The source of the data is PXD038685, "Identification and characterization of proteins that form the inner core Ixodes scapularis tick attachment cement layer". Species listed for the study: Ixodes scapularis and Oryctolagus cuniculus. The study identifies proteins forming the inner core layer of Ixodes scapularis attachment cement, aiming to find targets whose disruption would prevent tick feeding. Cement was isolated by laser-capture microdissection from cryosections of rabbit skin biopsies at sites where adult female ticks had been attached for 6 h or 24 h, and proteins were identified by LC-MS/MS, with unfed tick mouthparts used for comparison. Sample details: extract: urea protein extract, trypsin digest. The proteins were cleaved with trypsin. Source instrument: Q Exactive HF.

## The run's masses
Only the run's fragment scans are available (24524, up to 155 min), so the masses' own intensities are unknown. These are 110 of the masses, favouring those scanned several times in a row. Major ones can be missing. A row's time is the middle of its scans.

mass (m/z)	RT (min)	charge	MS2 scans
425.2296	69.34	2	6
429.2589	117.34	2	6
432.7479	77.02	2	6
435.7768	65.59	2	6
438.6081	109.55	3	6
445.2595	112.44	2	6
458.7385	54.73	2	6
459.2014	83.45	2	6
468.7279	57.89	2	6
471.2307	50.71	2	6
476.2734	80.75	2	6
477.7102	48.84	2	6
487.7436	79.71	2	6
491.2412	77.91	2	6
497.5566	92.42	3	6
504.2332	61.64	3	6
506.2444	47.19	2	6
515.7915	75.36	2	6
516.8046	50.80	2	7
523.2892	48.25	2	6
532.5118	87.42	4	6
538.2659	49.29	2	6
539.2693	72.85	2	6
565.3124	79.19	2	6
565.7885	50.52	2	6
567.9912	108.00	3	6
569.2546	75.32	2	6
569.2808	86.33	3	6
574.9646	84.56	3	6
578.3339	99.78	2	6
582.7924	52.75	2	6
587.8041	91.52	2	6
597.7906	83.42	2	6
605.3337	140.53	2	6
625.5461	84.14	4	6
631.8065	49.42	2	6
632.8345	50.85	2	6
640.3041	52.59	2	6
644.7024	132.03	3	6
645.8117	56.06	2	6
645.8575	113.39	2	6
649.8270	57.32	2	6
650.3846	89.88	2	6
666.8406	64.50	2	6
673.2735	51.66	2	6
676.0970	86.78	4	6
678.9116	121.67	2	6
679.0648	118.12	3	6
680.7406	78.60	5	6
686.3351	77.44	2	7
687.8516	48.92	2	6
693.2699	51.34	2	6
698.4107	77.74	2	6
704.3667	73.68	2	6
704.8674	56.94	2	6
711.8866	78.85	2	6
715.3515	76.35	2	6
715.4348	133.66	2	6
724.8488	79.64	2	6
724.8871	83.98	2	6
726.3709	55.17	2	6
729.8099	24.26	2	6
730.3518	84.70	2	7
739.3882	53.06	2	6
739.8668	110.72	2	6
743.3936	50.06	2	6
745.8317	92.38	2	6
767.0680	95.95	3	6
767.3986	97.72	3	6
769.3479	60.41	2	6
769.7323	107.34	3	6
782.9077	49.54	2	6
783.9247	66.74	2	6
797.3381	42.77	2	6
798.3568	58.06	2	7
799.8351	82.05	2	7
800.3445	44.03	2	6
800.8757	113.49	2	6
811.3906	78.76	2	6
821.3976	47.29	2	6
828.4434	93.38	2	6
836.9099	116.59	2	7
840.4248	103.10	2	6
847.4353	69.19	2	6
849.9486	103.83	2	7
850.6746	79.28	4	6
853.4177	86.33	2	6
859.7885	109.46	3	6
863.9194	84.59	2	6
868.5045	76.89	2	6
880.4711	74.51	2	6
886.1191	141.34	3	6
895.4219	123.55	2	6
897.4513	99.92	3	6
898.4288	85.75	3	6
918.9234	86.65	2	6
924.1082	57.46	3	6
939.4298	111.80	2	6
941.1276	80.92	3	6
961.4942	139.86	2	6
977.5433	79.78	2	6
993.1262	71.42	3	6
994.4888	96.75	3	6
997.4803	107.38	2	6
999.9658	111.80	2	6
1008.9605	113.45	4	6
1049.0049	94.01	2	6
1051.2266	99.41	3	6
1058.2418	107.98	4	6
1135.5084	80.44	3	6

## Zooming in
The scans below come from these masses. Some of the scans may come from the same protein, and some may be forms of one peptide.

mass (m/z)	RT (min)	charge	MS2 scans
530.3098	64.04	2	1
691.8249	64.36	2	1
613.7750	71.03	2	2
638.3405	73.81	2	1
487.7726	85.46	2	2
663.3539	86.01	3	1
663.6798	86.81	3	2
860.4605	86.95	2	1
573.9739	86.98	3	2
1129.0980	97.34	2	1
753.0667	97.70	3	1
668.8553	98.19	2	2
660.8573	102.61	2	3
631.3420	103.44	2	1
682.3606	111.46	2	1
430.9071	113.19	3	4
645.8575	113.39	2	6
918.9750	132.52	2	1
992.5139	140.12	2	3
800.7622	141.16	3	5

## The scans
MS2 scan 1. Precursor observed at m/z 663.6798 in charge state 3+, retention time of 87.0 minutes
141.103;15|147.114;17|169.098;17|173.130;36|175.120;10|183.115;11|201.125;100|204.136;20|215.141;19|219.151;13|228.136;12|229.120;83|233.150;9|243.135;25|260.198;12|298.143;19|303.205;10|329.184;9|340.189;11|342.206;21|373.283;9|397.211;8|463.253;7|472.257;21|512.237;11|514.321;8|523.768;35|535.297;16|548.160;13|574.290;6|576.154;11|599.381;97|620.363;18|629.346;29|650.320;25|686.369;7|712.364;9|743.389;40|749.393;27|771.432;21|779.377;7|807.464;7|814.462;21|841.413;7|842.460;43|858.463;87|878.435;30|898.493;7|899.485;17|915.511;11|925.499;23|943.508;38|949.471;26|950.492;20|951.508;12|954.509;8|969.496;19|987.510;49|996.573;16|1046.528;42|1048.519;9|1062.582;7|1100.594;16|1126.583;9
Top hit: RPFLN(+0.98)GGVTPAEVDTMVGK - near certain
Protein: Blood meal-induced serine protease inhibitor (A0A068EU07)
Explained peaks:
y1 147.114
y2 204.136
int PAE 298.143
y3 303.205
int PAEV 397.211
b9-H2O(2+) 463.253
b9(2+) 472.257
int PAEVD 512.237
b4 514.321
y10(2+) 523.768
y5 535.297
y11(2+) 574.290
b5 629.346
y6 650.320
b6 686.369
b7 743.389
y7 749.393
a8 814.462
b8 842.460
y8 878.435
a9 915.511
b9-H2O 925.499
b9 943.508
y9 949.471
y10 1046.528

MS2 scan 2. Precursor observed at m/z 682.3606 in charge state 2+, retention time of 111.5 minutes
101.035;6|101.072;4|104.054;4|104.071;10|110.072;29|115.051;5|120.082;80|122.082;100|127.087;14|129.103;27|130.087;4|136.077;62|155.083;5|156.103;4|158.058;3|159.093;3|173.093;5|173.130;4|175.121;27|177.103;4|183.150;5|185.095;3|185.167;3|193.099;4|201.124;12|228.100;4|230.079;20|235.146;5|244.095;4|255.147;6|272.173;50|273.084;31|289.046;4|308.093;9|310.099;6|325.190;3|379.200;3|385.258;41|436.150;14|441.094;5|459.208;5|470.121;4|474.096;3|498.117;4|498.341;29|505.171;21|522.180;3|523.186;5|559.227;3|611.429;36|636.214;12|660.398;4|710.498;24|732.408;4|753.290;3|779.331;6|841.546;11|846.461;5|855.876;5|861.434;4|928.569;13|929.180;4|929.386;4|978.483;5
Top hit: (+43.01)-GGDYSMVILLPR - very likely
Protein: Blood meal-induced serine protease inhibitor (A0A068EU07)
Explained peaks:
b1 101.035
immonium M 104.054
immonium Y 136.077
b2 158.058
y1 175.121
y2-NH3 255.147
y2 272.173
b3 273.084
y3 385.258
b4 436.150
y4 498.341
b5-H2O 505.171
b5 523.186
y5 611.429
b6-H2O 636.214
y6 710.498
b7 753.290
y7 841.546
y8 928.569

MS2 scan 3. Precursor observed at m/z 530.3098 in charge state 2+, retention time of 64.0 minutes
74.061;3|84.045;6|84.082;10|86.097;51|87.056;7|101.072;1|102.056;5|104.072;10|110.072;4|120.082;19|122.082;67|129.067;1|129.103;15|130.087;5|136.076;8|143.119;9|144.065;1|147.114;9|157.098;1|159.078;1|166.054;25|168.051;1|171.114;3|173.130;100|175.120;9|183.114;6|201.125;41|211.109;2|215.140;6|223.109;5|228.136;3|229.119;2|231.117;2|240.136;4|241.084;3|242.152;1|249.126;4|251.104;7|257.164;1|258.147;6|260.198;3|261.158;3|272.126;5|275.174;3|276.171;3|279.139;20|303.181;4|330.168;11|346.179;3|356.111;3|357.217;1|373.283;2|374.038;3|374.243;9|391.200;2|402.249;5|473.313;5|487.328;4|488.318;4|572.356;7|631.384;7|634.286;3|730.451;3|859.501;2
Top hit: SLEVSAVVQK - near certain
Protein: Blood meal-induced serine protease inhibitor (A0A068EU07)
Explained peaks:
immonium E-H2O 84.045
immonium K-NH3 84.082
immonium L/I 86.097
immonium Q 101.072
immonium E 102.056
y1-H2O 129.103
y1-NH3 130.087
int AV-CO 143.119
y1 147.114
int SA 159.078
int AV 171.114
a2 173.130
b2-H2O 183.114
b2 201.125
int EV-H2O 211.109
int VQ 228.136
int EV 229.119
y2-H2O 257.164
y2-NH3 258.147
y2 275.174
b3 330.168
y3-NH3 357.217
y3 374.243
y4 473.313
y6 631.384
y7 730.451
y8 859.501

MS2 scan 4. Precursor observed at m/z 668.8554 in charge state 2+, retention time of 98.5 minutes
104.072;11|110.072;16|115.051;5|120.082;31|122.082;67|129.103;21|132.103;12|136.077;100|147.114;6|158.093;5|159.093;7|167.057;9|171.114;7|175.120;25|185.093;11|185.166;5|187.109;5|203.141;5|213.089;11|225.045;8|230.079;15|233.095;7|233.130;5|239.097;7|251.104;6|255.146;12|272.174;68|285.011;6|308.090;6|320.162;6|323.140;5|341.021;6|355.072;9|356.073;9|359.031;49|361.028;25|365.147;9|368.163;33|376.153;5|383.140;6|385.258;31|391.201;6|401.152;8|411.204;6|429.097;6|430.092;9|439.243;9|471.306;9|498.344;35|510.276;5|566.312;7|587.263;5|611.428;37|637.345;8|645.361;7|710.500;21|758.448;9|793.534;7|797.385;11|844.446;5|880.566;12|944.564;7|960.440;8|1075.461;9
Against scan 2, this peptide measures about 27.01 Da lighter. Recurring here: scan 2's y1, y2, y3, y4, y5 and y6.
Top hit: GGDYSM(+15.99)VILLPR - near certain
Protein: Blood meal-induced serine protease inhibitor (A0A068EU07)
Explained peaks:
b2 115.051
immonium Y 136.077
y1-NH3 158.093
y1 175.120
b3 230.079
y2-NH3 255.146
y2 272.174
y3 385.258
y4 498.344
y5 611.428
y6 710.500
y7-CH4SO 793.534
y8-CH4SO 880.566
y8 944.564
Probable co-eluting peptide: YPDYC(+57.02)AFFPR (2+), giving b3 376.153, y4 566.312, y6 797.385, y7 960.440

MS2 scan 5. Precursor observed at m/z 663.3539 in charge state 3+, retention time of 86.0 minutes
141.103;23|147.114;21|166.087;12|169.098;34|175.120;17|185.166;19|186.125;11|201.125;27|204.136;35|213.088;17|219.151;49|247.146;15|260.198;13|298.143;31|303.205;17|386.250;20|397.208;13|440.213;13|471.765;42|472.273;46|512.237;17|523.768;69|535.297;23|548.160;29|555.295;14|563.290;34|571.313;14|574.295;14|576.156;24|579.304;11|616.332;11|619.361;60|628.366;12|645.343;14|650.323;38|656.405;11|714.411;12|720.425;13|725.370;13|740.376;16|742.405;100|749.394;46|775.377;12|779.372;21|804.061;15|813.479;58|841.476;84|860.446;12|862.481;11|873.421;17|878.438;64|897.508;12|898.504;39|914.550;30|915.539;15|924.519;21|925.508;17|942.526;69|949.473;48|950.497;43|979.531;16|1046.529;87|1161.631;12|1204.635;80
Against scan 1, this peptide measures about 0.98 Da lighter. Recurring here: that scan's y5, y6, y7, y8, y9, y10, y10(2+) and y11(2+). Shifted by that mass, divided by the ion's charge: that scan's b5 to 628.366, b7 to 742.405, b8 to 841.476, b9 to 942.526, b9(2+) to 471.765.
Top hit: RPFLNGGVTPAEVDTMVGK - near certain
Protein: Blood meal-induced serine protease inhibitor (A0A068EU07)
Explained peaks:
int PA-CO 141.103
y1 147.114
int PA 169.098
y2-H2O 186.125
int VT 201.125
y2 204.136
int PAE 298.143
y3 303.205
b9(2+) 471.765
int PAEVD 512.237
y10(2+) 523.768
y5 535.297
y11(2+) 574.295
b5 628.366
y6 650.323
a7 714.411
b7 742.405
y7 749.394
a8 813.479
b8 841.476
y8 878.438
b9-H2O 924.519
b9-NH3 925.508
b9 942.526
y9 949.473
y10 1046.529

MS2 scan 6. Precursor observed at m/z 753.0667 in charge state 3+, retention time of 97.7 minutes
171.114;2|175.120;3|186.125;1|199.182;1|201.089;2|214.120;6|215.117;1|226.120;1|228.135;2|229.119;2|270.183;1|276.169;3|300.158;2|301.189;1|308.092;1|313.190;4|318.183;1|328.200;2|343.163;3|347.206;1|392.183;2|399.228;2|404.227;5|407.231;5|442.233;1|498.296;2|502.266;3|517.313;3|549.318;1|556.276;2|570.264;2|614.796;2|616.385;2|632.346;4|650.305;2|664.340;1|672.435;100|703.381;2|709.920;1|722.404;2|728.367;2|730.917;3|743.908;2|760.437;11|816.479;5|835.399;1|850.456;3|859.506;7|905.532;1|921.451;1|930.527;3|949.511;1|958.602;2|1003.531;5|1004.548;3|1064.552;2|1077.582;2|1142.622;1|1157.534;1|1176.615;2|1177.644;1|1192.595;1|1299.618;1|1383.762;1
Top hit: AVVEVNEEGTEAAVVSGVIGATR - near certain
Protein: Blood meal-induced serine protease inhibitor (A0A068EU07)
Explained peaks:
b2 171.114
y1 175.120
b3 270.183
y2 276.169
y7-H2O(2+) 328.200
y3 347.206
b4 399.228
y4 404.227
b5 498.296
y5 517.313
y6 616.385
y8 760.437
y9 859.506
b11 1157.534
b13 1299.618

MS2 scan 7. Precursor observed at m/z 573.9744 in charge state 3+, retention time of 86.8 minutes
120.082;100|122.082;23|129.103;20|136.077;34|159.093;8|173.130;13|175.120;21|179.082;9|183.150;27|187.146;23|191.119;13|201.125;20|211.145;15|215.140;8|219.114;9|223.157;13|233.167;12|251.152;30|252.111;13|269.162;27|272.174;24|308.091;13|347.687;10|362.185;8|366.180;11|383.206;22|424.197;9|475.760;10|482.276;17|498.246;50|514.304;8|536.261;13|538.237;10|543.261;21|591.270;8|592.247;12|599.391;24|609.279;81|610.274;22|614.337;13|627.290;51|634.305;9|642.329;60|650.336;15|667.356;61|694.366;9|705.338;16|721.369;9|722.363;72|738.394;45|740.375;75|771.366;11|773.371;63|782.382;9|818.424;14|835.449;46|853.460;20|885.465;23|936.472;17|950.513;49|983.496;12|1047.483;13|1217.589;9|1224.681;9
Top hit: NTHANAILFAGQVNHL - near certain
Protein: Blood meal-induced serine protease inhibitor (A0A068EU07)
Explained peaks:
immonium F 120.082
y2 269.162
y3-NH3 366.180
y3 383.206
b4 424.197
y4 482.276
b5 538.237
b6-H2O 591.270
b6-NH3 592.247
b6 609.279
y6-NH3 650.336
y6 667.356
a7 694.366
b7-NH3 705.338
y7-NH3 721.369
b7 722.363
y7 738.394
b8-NH3 818.424
b8 835.449
y8 885.465
Probable co-eluting peptide: HLEYVMPIIEGHER (3+), giving y1 175.120, b2 251.152, y4 498.246, b4 543.261, y5 627.290, b5 642.329, y6 740.375, b6 773.371, y7 853.460, y8 950.513

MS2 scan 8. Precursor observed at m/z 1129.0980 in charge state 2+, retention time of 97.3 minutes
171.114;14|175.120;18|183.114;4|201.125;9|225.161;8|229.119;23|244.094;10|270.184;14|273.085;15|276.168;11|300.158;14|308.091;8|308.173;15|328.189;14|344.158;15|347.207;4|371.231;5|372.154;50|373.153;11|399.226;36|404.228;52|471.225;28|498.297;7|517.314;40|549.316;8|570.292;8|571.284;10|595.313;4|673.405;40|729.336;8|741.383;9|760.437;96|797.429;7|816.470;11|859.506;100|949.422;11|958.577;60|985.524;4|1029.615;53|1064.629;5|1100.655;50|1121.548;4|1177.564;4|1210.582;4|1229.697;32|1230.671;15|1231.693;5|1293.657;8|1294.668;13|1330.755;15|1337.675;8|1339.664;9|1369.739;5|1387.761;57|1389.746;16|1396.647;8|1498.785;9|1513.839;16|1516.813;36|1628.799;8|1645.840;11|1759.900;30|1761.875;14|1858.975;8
Same neutral mass as scan 6, in a different charge state and at about the same time. Recurring here: that scan's b5, y1, y2, y3, y4, y5, y8 and y9.
Top hit: AVVEVNEEGTEAAVVSGVIGATR - near certain
Protein: Blood meal-induced serine protease inhibitor (A0A068EU07)
Explained peaks:
b2 171.114
y1 175.120
int VE-CO 201.125
int VE 229.119
int NE 244.094
b3 270.184
y2 276.168
int VVE 328.189
y3 347.207
a4 371.231
b4 399.226
y4 404.228
b5 498.297
y5 517.314
b6-NH3 595.313
y7 673.405
b7 741.383
y8 760.437
y9 859.506
y10 958.577
y11 1029.615
y12 1100.655
b12-H2O 1210.582
y13 1229.697
y14 1330.755
y15 1387.761
y16-H2O 1498.785
y16 1516.813
y17 1645.840
y18 1759.900
y19 1858.975

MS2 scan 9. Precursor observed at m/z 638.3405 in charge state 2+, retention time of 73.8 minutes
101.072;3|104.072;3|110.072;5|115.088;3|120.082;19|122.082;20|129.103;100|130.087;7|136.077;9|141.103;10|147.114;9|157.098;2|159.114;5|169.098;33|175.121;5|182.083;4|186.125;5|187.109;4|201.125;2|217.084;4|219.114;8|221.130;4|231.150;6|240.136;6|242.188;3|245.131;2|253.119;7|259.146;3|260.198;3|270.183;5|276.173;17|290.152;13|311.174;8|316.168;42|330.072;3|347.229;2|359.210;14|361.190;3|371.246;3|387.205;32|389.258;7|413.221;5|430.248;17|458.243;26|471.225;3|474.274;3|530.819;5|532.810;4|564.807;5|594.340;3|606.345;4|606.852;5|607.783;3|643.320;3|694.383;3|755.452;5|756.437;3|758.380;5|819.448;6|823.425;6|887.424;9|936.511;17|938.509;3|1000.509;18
Top hit: FKLETM(+15.99)YSLK - near certain
Protein: Blood meal-induced serine protease inhibitor (A0A068EU07)
Explained peaks:
immonium F 120.082
y1-H2O 129.103
y1-NH3 130.087
immonium Y 136.077
y1 147.114
y2-H2O 242.188
b2-NH3 259.146
y2 260.198
b2 276.173
y3 347.229
b3-H2O 371.246
b3 389.258
y9-CH4SO(2+) 532.810
y9(2+) 564.807
prec-CH4SO(2+) 606.345
prec-CH4SO(2+) M+1 606.852
y6-CH4SO 694.383
y6 758.380
y7-CH4SO 823.425
y7 887.424
y8-CH4SO 936.511
y8 1000.509

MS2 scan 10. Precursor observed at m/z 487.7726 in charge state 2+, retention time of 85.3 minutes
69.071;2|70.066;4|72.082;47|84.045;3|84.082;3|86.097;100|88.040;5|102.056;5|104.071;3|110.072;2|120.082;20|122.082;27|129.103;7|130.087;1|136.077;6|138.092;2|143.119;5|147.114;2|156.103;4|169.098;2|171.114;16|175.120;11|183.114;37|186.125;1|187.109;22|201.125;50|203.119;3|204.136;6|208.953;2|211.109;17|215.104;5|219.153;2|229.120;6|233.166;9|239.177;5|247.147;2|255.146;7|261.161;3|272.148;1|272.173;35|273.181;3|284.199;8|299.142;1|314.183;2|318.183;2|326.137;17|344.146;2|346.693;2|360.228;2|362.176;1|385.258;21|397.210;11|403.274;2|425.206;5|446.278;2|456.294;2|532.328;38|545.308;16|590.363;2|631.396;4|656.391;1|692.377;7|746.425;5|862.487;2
Top hit: EVDVFLPR - near certain
Protein: Blood meal-induced serine protease inhibitor (A0A068EU07)
Explained peaks:
immonium P 70.066
immonium V 72.082
immonium E-H2O 84.045
immonium L/I 86.097
immonium D 88.040
a1 102.056
immonium F 120.082
y1 175.120
int VD-CO 187.109
a2 201.125
b2-H2O 211.109
int VD 215.104
int VF-CO 219.153
b2 229.120
int FL-CO 233.166
int VF 247.147
y2-NH3 255.146
int FL 261.161
y2 272.173
b3-H2O 326.137
b3 344.146
int VFL 360.228
int DVF 362.176
y3 385.258
b4-H2O 425.206
y4 532.328
y5 631.396
y6 746.425

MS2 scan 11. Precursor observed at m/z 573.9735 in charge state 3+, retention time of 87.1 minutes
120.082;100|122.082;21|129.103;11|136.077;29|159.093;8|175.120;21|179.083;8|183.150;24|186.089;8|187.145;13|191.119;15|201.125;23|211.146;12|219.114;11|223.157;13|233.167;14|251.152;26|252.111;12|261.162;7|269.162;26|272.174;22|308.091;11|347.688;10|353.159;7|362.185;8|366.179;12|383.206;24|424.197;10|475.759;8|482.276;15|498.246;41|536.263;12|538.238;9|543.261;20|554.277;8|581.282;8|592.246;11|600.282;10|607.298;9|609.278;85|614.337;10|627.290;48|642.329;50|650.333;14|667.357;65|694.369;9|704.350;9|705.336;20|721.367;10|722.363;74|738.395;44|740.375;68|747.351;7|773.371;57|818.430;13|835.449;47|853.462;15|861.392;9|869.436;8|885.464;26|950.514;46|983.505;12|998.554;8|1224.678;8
Same precursor as scan 7 and at about the same time. The peaks in common include that scan's b7, b8, y2, y3, y4, y6, y7 and y8.
Top hit: NTHANAILFAGQVNHL - near certain
Protein: Blood meal-induced serine protease inhibitor (A0A068EU07)
Explained peaks:
immonium F 120.082
int AN 186.089
int FA-CO 191.119
int FA 219.114
int LF-CO 233.167
y2-H2O 251.152
int NH 252.111
int LF 261.162
y2 269.162
b3 353.159
y3-NH3 366.179
y3 383.206
b4 424.197
y4 482.276
b5 538.238
a6 581.282
b6-NH3 592.246
b6 609.278
y6-NH3 650.333
y6 667.357
a7 694.369
b7-H2O 704.350
b7-NH3 705.336
y7-NH3 721.367
b7 722.363
y7 738.395
b8 835.449
y8 885.464
y9 998.554

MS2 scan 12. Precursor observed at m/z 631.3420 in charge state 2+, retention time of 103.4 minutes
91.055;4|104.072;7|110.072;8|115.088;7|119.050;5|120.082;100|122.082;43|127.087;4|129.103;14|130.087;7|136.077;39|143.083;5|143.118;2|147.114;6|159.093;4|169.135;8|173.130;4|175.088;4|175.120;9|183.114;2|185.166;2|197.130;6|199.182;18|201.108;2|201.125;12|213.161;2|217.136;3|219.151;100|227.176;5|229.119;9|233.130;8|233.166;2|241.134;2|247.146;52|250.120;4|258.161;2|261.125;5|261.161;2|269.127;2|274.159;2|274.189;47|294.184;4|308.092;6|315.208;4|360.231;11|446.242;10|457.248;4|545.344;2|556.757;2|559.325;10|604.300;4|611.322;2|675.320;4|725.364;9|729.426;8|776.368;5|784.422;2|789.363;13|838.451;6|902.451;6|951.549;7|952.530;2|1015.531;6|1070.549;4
Top hit: FVLLNAM(+15.99)YFK - near certain
Protein: Blood meal-induced serine protease inhibitor (A0A068EU07)
Explained peaks:
immonium F 120.082
y1-H2O 129.103
y1-NH3 130.087
immonium Y 136.077
y1 147.114
int VL-CO 185.166
int LL-CO 199.182
int VL 213.161
a2 219.151
int LL 227.176
b2 247.146
y2 294.184
b3 360.231
y3 457.248
y5-CH4SO 611.322
y5 675.320
y6-CH4SO 725.364
y6 789.363
y7-CH4SO 838.451
y7 902.451
y8 1015.531

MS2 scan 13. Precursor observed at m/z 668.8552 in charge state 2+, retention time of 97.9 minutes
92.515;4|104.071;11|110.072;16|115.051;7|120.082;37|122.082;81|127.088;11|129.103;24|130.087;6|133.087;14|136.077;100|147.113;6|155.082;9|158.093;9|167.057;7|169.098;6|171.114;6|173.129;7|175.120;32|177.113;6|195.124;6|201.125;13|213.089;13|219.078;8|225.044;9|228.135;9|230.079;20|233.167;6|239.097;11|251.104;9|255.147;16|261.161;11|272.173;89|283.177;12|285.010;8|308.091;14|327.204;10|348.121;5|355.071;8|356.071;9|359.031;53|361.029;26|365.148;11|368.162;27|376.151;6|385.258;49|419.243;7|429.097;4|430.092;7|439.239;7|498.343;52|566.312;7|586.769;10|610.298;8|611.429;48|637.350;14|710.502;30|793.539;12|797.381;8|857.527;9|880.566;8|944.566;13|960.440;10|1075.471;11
The same precursor as scan 4. The peaks in common include that scan's b3, y1, y2, y3, y4, y5, y6 and y8.
Top hit: GGDYSM(+15.99)VILLPR - near certain
Protein: Blood meal-induced serine protease inhibitor (A0A068EU07)
Explained peaks:
b2 115.051
immonium Y 136.077
y1-NH3 158.093
y1 175.120
b3 230.079
int YS 251.104
y2-NH3 255.147
y2 272.173
y3 385.258
y4 498.343
y5 611.429
y6 710.502
y7-CH4SO 793.539
y7 857.527
y8-CH4SO 880.566
y8 944.566
Probable co-eluting peptide: YPDYC(+57.02)AFFPR (2+), giving b3 376.151, y3 419.243, y4 566.312, y5 637.350, y6 797.381, y7 960.440, y8 1075.471

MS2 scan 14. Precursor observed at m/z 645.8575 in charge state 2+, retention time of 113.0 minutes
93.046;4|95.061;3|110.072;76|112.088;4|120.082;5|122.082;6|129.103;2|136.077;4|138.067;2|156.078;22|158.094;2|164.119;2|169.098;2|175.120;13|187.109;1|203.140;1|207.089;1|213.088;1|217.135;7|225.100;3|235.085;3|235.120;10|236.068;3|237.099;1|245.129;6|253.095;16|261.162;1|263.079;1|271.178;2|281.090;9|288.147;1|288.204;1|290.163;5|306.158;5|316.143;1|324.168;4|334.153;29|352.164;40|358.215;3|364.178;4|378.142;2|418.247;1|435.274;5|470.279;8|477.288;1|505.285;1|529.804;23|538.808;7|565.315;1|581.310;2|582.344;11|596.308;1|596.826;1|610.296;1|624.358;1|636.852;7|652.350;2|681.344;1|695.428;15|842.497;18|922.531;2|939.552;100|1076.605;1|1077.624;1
Top hit: VDHPFLFFIR - near certain
Protein: Blood meal-induced serine protease inhibitor (A0A068EU07)
Explained peaks:
immonium H 110.072
immonium R-NH3 112.088
immonium F 120.082
y1-NH3 158.094
y1 175.120
a2 187.109
int PF-CO 217.135
int DH-CO 225.100
int HP 235.120
int PF 245.129
int DH 253.095
int FL 261.162
y2-NH3 271.178
y2 288.204
a3 324.168
b3-H2O 334.153
b3 352.164
int PFL 358.215
y3-NH3 418.247
y3 435.274
y7(2+) 470.279
int PFLF 505.285
y8(2+) 538.808
y4-NH3 565.315
y4 582.344
prec-H2O(2+) 636.852
int PFLFF 652.350
y5 695.428
y6 842.497
y7-NH3 922.531
y7 939.552
y8 1076.605

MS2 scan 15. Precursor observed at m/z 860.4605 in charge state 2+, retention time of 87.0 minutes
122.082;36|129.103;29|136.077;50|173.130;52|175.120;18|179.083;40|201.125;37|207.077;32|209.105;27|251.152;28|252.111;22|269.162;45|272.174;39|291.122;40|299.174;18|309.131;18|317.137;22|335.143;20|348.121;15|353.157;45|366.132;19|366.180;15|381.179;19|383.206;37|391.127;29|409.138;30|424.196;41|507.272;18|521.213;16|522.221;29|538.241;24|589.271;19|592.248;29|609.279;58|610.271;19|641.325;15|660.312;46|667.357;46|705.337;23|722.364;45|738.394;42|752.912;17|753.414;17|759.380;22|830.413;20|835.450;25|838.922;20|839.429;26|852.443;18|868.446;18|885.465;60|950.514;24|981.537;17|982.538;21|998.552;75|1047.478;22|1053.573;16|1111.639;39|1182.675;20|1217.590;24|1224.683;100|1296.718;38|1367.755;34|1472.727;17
The same neutral mass as scan 7, at another charge and at about the same time. Recurring here: scan 7's b6, b7, b8, y2, y3, y6, y7 and y8.
Top hit: NTHANAILFAGQVNHL - very likely
Protein: Blood meal-induced serine protease inhibitor (A0A068EU07)
Explained peaks:
int HA 209.105
y2-H2O 251.152
int NH 252.111
y2 269.162
int NAI 299.174
b3 353.157
y3-NH3 366.180
y3 383.206
b4 424.196
b5-NH3 521.213
b5 538.241
b6-NH3 592.248
b6 609.279
y6 667.357
b7-NH3 705.337
b7 722.364
y7 738.394
y14(2+) 752.912
y14(2+) M+1 753.414
b8 835.450
y8-NH3 868.446
y8 885.465
y9 998.552
y10 1111.639
y11 1182.675
y12 1296.718
y13 1367.755

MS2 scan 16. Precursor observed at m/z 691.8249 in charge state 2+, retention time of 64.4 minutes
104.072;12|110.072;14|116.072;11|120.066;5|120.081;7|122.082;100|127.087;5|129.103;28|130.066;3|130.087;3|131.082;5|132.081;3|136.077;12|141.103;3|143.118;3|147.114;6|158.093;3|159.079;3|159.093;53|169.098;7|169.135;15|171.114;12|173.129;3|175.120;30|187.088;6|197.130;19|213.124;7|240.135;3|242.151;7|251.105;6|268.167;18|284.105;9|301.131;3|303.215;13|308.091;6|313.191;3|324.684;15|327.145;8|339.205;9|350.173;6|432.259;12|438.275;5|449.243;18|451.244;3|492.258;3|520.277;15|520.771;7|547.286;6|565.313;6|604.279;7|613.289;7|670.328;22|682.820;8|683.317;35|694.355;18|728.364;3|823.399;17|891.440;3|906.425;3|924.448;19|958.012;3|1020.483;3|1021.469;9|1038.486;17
Top hit: GTWNTEFDEKR - near certain
Protein: Blood meal-induced serine protease inhibitor (A0A068EU07)
Explained peaks:
immonium F 120.081
a2 131.082
y1-NH3 158.093
b2 159.079
immonium W 159.093
y1 175.120
y2 303.215
b3-H2O 327.145
y3 432.259
y4 547.286
y9-NH3(2+) 604.279
prec-H2O(2+) 682.820
prec-NH3(2+) 683.317
y5 694.355
y6 823.399
y7 924.448
y8-H2O 1020.483
y8-NH3 1021.469
y8 1038.486

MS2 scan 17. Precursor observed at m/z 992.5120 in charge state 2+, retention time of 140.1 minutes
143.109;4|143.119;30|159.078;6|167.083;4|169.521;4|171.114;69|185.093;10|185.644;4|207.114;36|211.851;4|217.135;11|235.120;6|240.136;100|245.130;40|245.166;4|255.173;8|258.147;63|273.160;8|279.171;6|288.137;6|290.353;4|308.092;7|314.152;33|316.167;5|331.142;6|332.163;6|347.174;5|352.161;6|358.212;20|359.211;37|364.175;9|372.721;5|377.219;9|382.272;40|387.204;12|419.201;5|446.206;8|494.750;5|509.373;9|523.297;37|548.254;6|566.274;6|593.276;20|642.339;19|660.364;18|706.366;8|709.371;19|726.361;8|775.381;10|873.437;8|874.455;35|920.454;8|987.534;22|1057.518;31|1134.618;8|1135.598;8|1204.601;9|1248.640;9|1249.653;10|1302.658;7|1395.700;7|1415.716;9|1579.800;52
Top hit: VASFPSFNFIVDHPFLF - near certain
Protein: Blood meal-induced serine protease inhibitor (A0A068EU07)
Explained peaks:
a2 143.119
int AS 159.078
int PS-H2O 167.083
b2 171.114
int PS 185.093
int FP-CO 217.135
int HP 235.120
b3-H2O 240.136
int FP 245.130
b3 258.147
y2 279.171
int SFP-H2O 314.152
int SFP 332.163
int VDH 352.161
int PFL 358.212
b4-H2O 387.204
int PSFN 446.206
y4 523.297
int PSFNF 593.276
y5 660.364
y6 775.381
y7 874.455
y8 987.534
y9 1134.618
y10 1248.640
y10 M+1 1249.653
y11 1395.700
y13 1579.800

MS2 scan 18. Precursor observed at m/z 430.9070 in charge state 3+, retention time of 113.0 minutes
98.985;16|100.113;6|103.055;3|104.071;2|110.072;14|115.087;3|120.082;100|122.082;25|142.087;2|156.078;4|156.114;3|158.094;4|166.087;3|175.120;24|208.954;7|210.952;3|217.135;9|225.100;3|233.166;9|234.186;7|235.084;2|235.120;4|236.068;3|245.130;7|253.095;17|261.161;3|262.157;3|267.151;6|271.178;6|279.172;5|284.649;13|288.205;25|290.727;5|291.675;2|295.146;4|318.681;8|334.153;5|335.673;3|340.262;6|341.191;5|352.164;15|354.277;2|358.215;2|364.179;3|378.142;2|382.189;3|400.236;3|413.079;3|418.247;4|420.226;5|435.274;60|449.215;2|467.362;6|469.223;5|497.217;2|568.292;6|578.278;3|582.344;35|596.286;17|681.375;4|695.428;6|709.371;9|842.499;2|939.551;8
Same neutral mass as scan 14, in a different charge state and at about the same time. The peaks in common include scan 14's b3, y1, y2, y3, y4, y5, y6 and y7.
Top hit: VDHPFLFFIR - near certain
Protein: Blood meal-induced serine protease inhibitor (A0A068EU07)
Explained peaks:
immonium H 110.072
immonium F 120.082
y1-NH3 158.094
y1 175.120
int PF-CO 217.135
int DH-CO 225.100
int FL-CO 233.166
int HP 235.120
int PF 245.130
int DH 253.095
int FL 261.161
int FF-CO 267.151
y2-NH3 271.178
y2 288.205
y4(2+) 291.675
int FF 295.146
b3-H2O 334.153
b3 352.164
int PFL 358.215
int HPF 382.189
y3-NH3 418.247
y3 435.274
b4 449.215
int DHPF 497.217
a5 568.292
b5-H2O 578.278
y4 582.344
b5 596.286
a6 681.375
y5 695.428
b6 709.371
y6 842.499
y7 939.551

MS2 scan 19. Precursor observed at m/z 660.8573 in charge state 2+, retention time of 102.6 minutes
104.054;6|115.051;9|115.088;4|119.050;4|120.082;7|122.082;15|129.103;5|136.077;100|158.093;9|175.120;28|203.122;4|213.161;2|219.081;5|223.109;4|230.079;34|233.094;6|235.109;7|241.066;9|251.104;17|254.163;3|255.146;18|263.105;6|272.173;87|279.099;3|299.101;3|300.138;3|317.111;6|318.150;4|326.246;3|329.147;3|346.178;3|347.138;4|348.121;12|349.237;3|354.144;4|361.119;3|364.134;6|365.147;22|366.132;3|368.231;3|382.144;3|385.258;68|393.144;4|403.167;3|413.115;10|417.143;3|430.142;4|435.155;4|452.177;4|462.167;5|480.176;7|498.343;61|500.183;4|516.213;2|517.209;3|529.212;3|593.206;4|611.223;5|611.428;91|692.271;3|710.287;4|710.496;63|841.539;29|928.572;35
Compared with scan 13, the neutral mass is about 16.00 Da lighter. Shared peaks include scan 13's b2, b3, y1, y2, y3, y4, y5 and y6. Shifted by that mass: that scan's y7 to 841.539, y8 to 928.572.
Top hit: GGDYSMVILLPR - near certain
Protein: Blood meal-induced serine protease inhibitor (A0A068EU07)
Explained peaks:
immonium M 104.054
b2 115.051
immonium Y 136.077
y1-NH3 158.093
y1 175.120
int VI 213.161
int SM 219.081
int YS-CO 223.109
b3 230.079
int YS-H2O 233.094
int YS 251.104
y2-H2O 254.163
y2-NH3 255.146
y2 272.173
int DY 279.099
int SMV-H2O 300.138
int SMV 318.150
int VIL 326.246
int DYS-H2O 348.121
int YSM-H2O 364.134
a4 365.147
int DYS 366.132
y3-NH3 368.231
int YSM 382.144
y3 385.258
b4 393.144
a5 452.177
b5-H2O 462.167
b5 480.176
y4 498.343
b6-H2O 593.206
b6 611.223
y5 611.428
b7-H2O 692.271
b7 710.287
y6 710.496
y7 841.539
y8 928.572

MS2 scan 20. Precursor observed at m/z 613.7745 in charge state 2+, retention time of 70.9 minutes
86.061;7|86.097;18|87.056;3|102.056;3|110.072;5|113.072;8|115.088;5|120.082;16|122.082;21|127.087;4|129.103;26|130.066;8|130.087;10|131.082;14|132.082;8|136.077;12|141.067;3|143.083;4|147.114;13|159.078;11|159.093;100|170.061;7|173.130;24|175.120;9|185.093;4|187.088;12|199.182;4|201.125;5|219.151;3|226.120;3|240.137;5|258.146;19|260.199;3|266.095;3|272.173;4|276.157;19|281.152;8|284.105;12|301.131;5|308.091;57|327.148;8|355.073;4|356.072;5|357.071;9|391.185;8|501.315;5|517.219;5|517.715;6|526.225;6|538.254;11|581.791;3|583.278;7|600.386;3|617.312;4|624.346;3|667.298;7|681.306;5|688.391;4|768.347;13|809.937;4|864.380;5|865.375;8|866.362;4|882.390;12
Relative to scan 16, the neutral mass is about 156.10 Da lighter. Shared peaks include scan 16's b2. Shifted by that mass: scan 16's y2 to 147.114 (y1 here), y3 to 276.157 (y2 here), y4 to 391.185 (y3 here), y5 to 538.254 (y4 here), y6 to 667.298 (y5 here).
Top hit: GTWNTEFDEK - near certain
Protein: Blood meal-induced serine protease inhibitor (A0A068EU07)
Explained peaks:
immonium N 87.056
immonium E 102.056
immonium F 120.082
y1-H2O 129.103
y1-NH3 130.087
a2 131.082
b2-H2O 141.067
y1 147.114
b2 159.078
immonium W 159.093
y2-H2O 258.146
y2 276.157
int WN 301.131
b3-H2O 327.148
y3 391.185
y8-NH3(2+) 526.225
y4 538.254
y5 667.298
y6 768.347
y7-H2O 864.380
y7 882.390

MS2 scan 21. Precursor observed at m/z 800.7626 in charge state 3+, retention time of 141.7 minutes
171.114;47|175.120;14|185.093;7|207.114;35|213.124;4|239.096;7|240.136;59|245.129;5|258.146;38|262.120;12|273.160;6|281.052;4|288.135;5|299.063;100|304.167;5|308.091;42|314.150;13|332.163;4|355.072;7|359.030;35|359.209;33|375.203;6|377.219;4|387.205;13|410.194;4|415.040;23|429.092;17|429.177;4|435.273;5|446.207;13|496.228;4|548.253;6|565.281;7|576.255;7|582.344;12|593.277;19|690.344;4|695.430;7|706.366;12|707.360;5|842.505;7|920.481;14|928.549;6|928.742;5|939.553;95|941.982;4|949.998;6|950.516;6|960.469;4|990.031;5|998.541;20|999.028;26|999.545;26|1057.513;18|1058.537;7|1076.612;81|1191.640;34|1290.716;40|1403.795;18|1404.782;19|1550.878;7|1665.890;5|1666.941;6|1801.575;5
Against scan 17, this peptide measures about 416.26 Da heavier. The peaks in common include that scan's b2 and b3. Shifted by that mass: scan 17's y2 to 695.430 (y5 here), y4 to 939.553 (y7 here), y5 to 1076.612 (y8 here), y6 to 1191.640 (y9 here), y7 to 1290.716 (y10 here).
Top hit: VASFPSFNFIVDHPFLFFIR - near certain
Protein: Blood meal-induced serine protease inhibitor (A0A068EU07)
Explained peaks:
b2 171.114
y1 175.120
int PS 185.093
b3-H2O 240.136
int FP 245.129
b3 258.146
int FN 262.120
int SFP-H2O 314.150
int SFP 332.163
int NFI 375.203
b4-H2O 387.205
y3 435.273
int PSFN 446.207
y4 582.344
int PSFNF 593.277
y5 695.430
int PSFNFI 706.366
y6 842.505
y7 939.553
y16-NH3(2+) 990.031
y16(2+) 998.541
y8 1076.612
y9 1191.640
y10 1290.716
y11 1403.795
y12 1550.878

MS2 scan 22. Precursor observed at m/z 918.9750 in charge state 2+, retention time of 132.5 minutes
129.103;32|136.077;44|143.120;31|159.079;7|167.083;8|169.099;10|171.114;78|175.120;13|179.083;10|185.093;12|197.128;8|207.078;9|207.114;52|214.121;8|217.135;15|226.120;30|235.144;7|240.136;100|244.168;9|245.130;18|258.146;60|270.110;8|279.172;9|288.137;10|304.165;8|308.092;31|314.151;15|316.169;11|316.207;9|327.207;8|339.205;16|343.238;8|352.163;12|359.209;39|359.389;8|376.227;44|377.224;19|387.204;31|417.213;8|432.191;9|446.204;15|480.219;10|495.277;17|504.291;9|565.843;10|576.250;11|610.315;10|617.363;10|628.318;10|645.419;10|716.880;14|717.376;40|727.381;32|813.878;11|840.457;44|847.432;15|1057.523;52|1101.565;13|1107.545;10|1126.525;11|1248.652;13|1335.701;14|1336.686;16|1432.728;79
Relative to scan 17, this peptide measures about 147.07 Da lighter. The peaks in common include that scan's b2 and b3. Moved by the same mass: scan 17's y4 to 376.227 (y3 here), y6 to 628.318 (y5 here), y7 to 727.381 (y6 here), y8 to 840.457 (y7 here), y10 to 1101.565 (y9 here).
Top hit: VASFPSFNFIVDHPFL - near certain
Protein: Blood meal-induced serine protease inhibitor (A0A068EU07)
Explained peaks:
a2 143.120
int AS 159.079
int PS-H2O 167.083
b2 171.114
int PS 185.093
int FP-CO 217.135
b3-H2O 240.136
int FP 245.130
b3 258.146
y2 279.172
int VDH 352.163
y3 376.227
b4-H2O 387.204
int PSFN 446.204
y4-H2O 495.277
y5 628.318
y12(2+) 716.880
y6 727.381
y7 840.457
y9 1101.565
y10 1248.652
y11 1335.701
y12 1432.728

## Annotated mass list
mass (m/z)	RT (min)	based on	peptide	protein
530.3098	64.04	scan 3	SLEVSAVVQK	Blood meal-induced serine protease inhibitor (A0A068EU07)
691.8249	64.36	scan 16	GTWNTEFDEKR	Blood meal-induced serine protease inhibitor (A0A068EU07)
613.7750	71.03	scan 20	GTWNTEFDEK	Blood meal-induced serine protease inhibitor (A0A068EU07)
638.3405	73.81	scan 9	FKLETM(+15.99)YSLK	Blood meal-induced serine protease inhibitor (A0A068EU07)
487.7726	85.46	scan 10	EVDVFLPR	Blood meal-induced serine protease inhibitor (A0A068EU07)
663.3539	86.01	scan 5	RPFLNGGVTPAEVDTMVGK	Blood meal-induced serine protease inhibitor (A0A068EU07)
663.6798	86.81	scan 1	RPFLN(+0.98)GGVTPAEVDTMVGK	Blood meal-induced serine protease inhibitor (A0A068EU07)
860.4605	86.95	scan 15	NTHANAILFAGQVNHL	Blood meal-induced serine protease inhibitor (A0A068EU07)
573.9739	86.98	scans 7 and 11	NTHANAILFAGQVNHL	Blood meal-induced serine protease inhibitor (A0A068EU07)
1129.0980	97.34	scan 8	AVVEVNEEGTEAAVVSGVIGATR	Blood meal-induced serine protease inhibitor (A0A068EU07)
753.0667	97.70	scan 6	AVVEVNEEGTEAAVVSGVIGATR	Blood meal-induced serine protease inhibitor (A0A068EU07)
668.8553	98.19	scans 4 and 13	GGDYSM(+15.99)VILLPR	Blood meal-induced serine protease inhibitor (A0A068EU07)
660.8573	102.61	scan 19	GGDYSMVILLPR	Blood meal-induced serine protease inhibitor (A0A068EU07)
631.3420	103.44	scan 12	FVLLNAM(+15.99)YFK	Blood meal-induced serine protease inhibitor (A0A068EU07)
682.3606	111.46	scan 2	(+43.01)-GGDYSMVILLPR	Blood meal-induced serine protease inhibitor (A0A068EU07)
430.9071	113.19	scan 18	VDHPFLFFIR	Blood meal-induced serine protease inhibitor (A0A068EU07)
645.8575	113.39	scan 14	VDHPFLFFIR	Blood meal-induced serine protease inhibitor (A0A068EU07)
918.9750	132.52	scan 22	VASFPSFNFIVDHPFL	Blood meal-induced serine protease inhibitor (A0A068EU07)
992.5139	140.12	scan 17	VASFPSFNFIVDHPFLF	Blood meal-induced serine protease inhibitor (A0A068EU07)
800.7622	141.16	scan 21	VASFPSFNFIVDHPFLFFIR	Blood meal-induced serine protease inhibitor (A0A068EU07)

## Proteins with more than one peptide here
- Scans 1, 2, 3, 4, 5, 6, 7, 8, 9, 10, 11, 12, 13, 14, 15, 16, 17, 18, 19, 20, 21 and 22: 14 peptides of Blood meal-induced serine protease inhibitor (A0A068EU07). These scans cover residues 179-199, 203-221, 243-254, 282-299 and 324-392 of its 392 residues.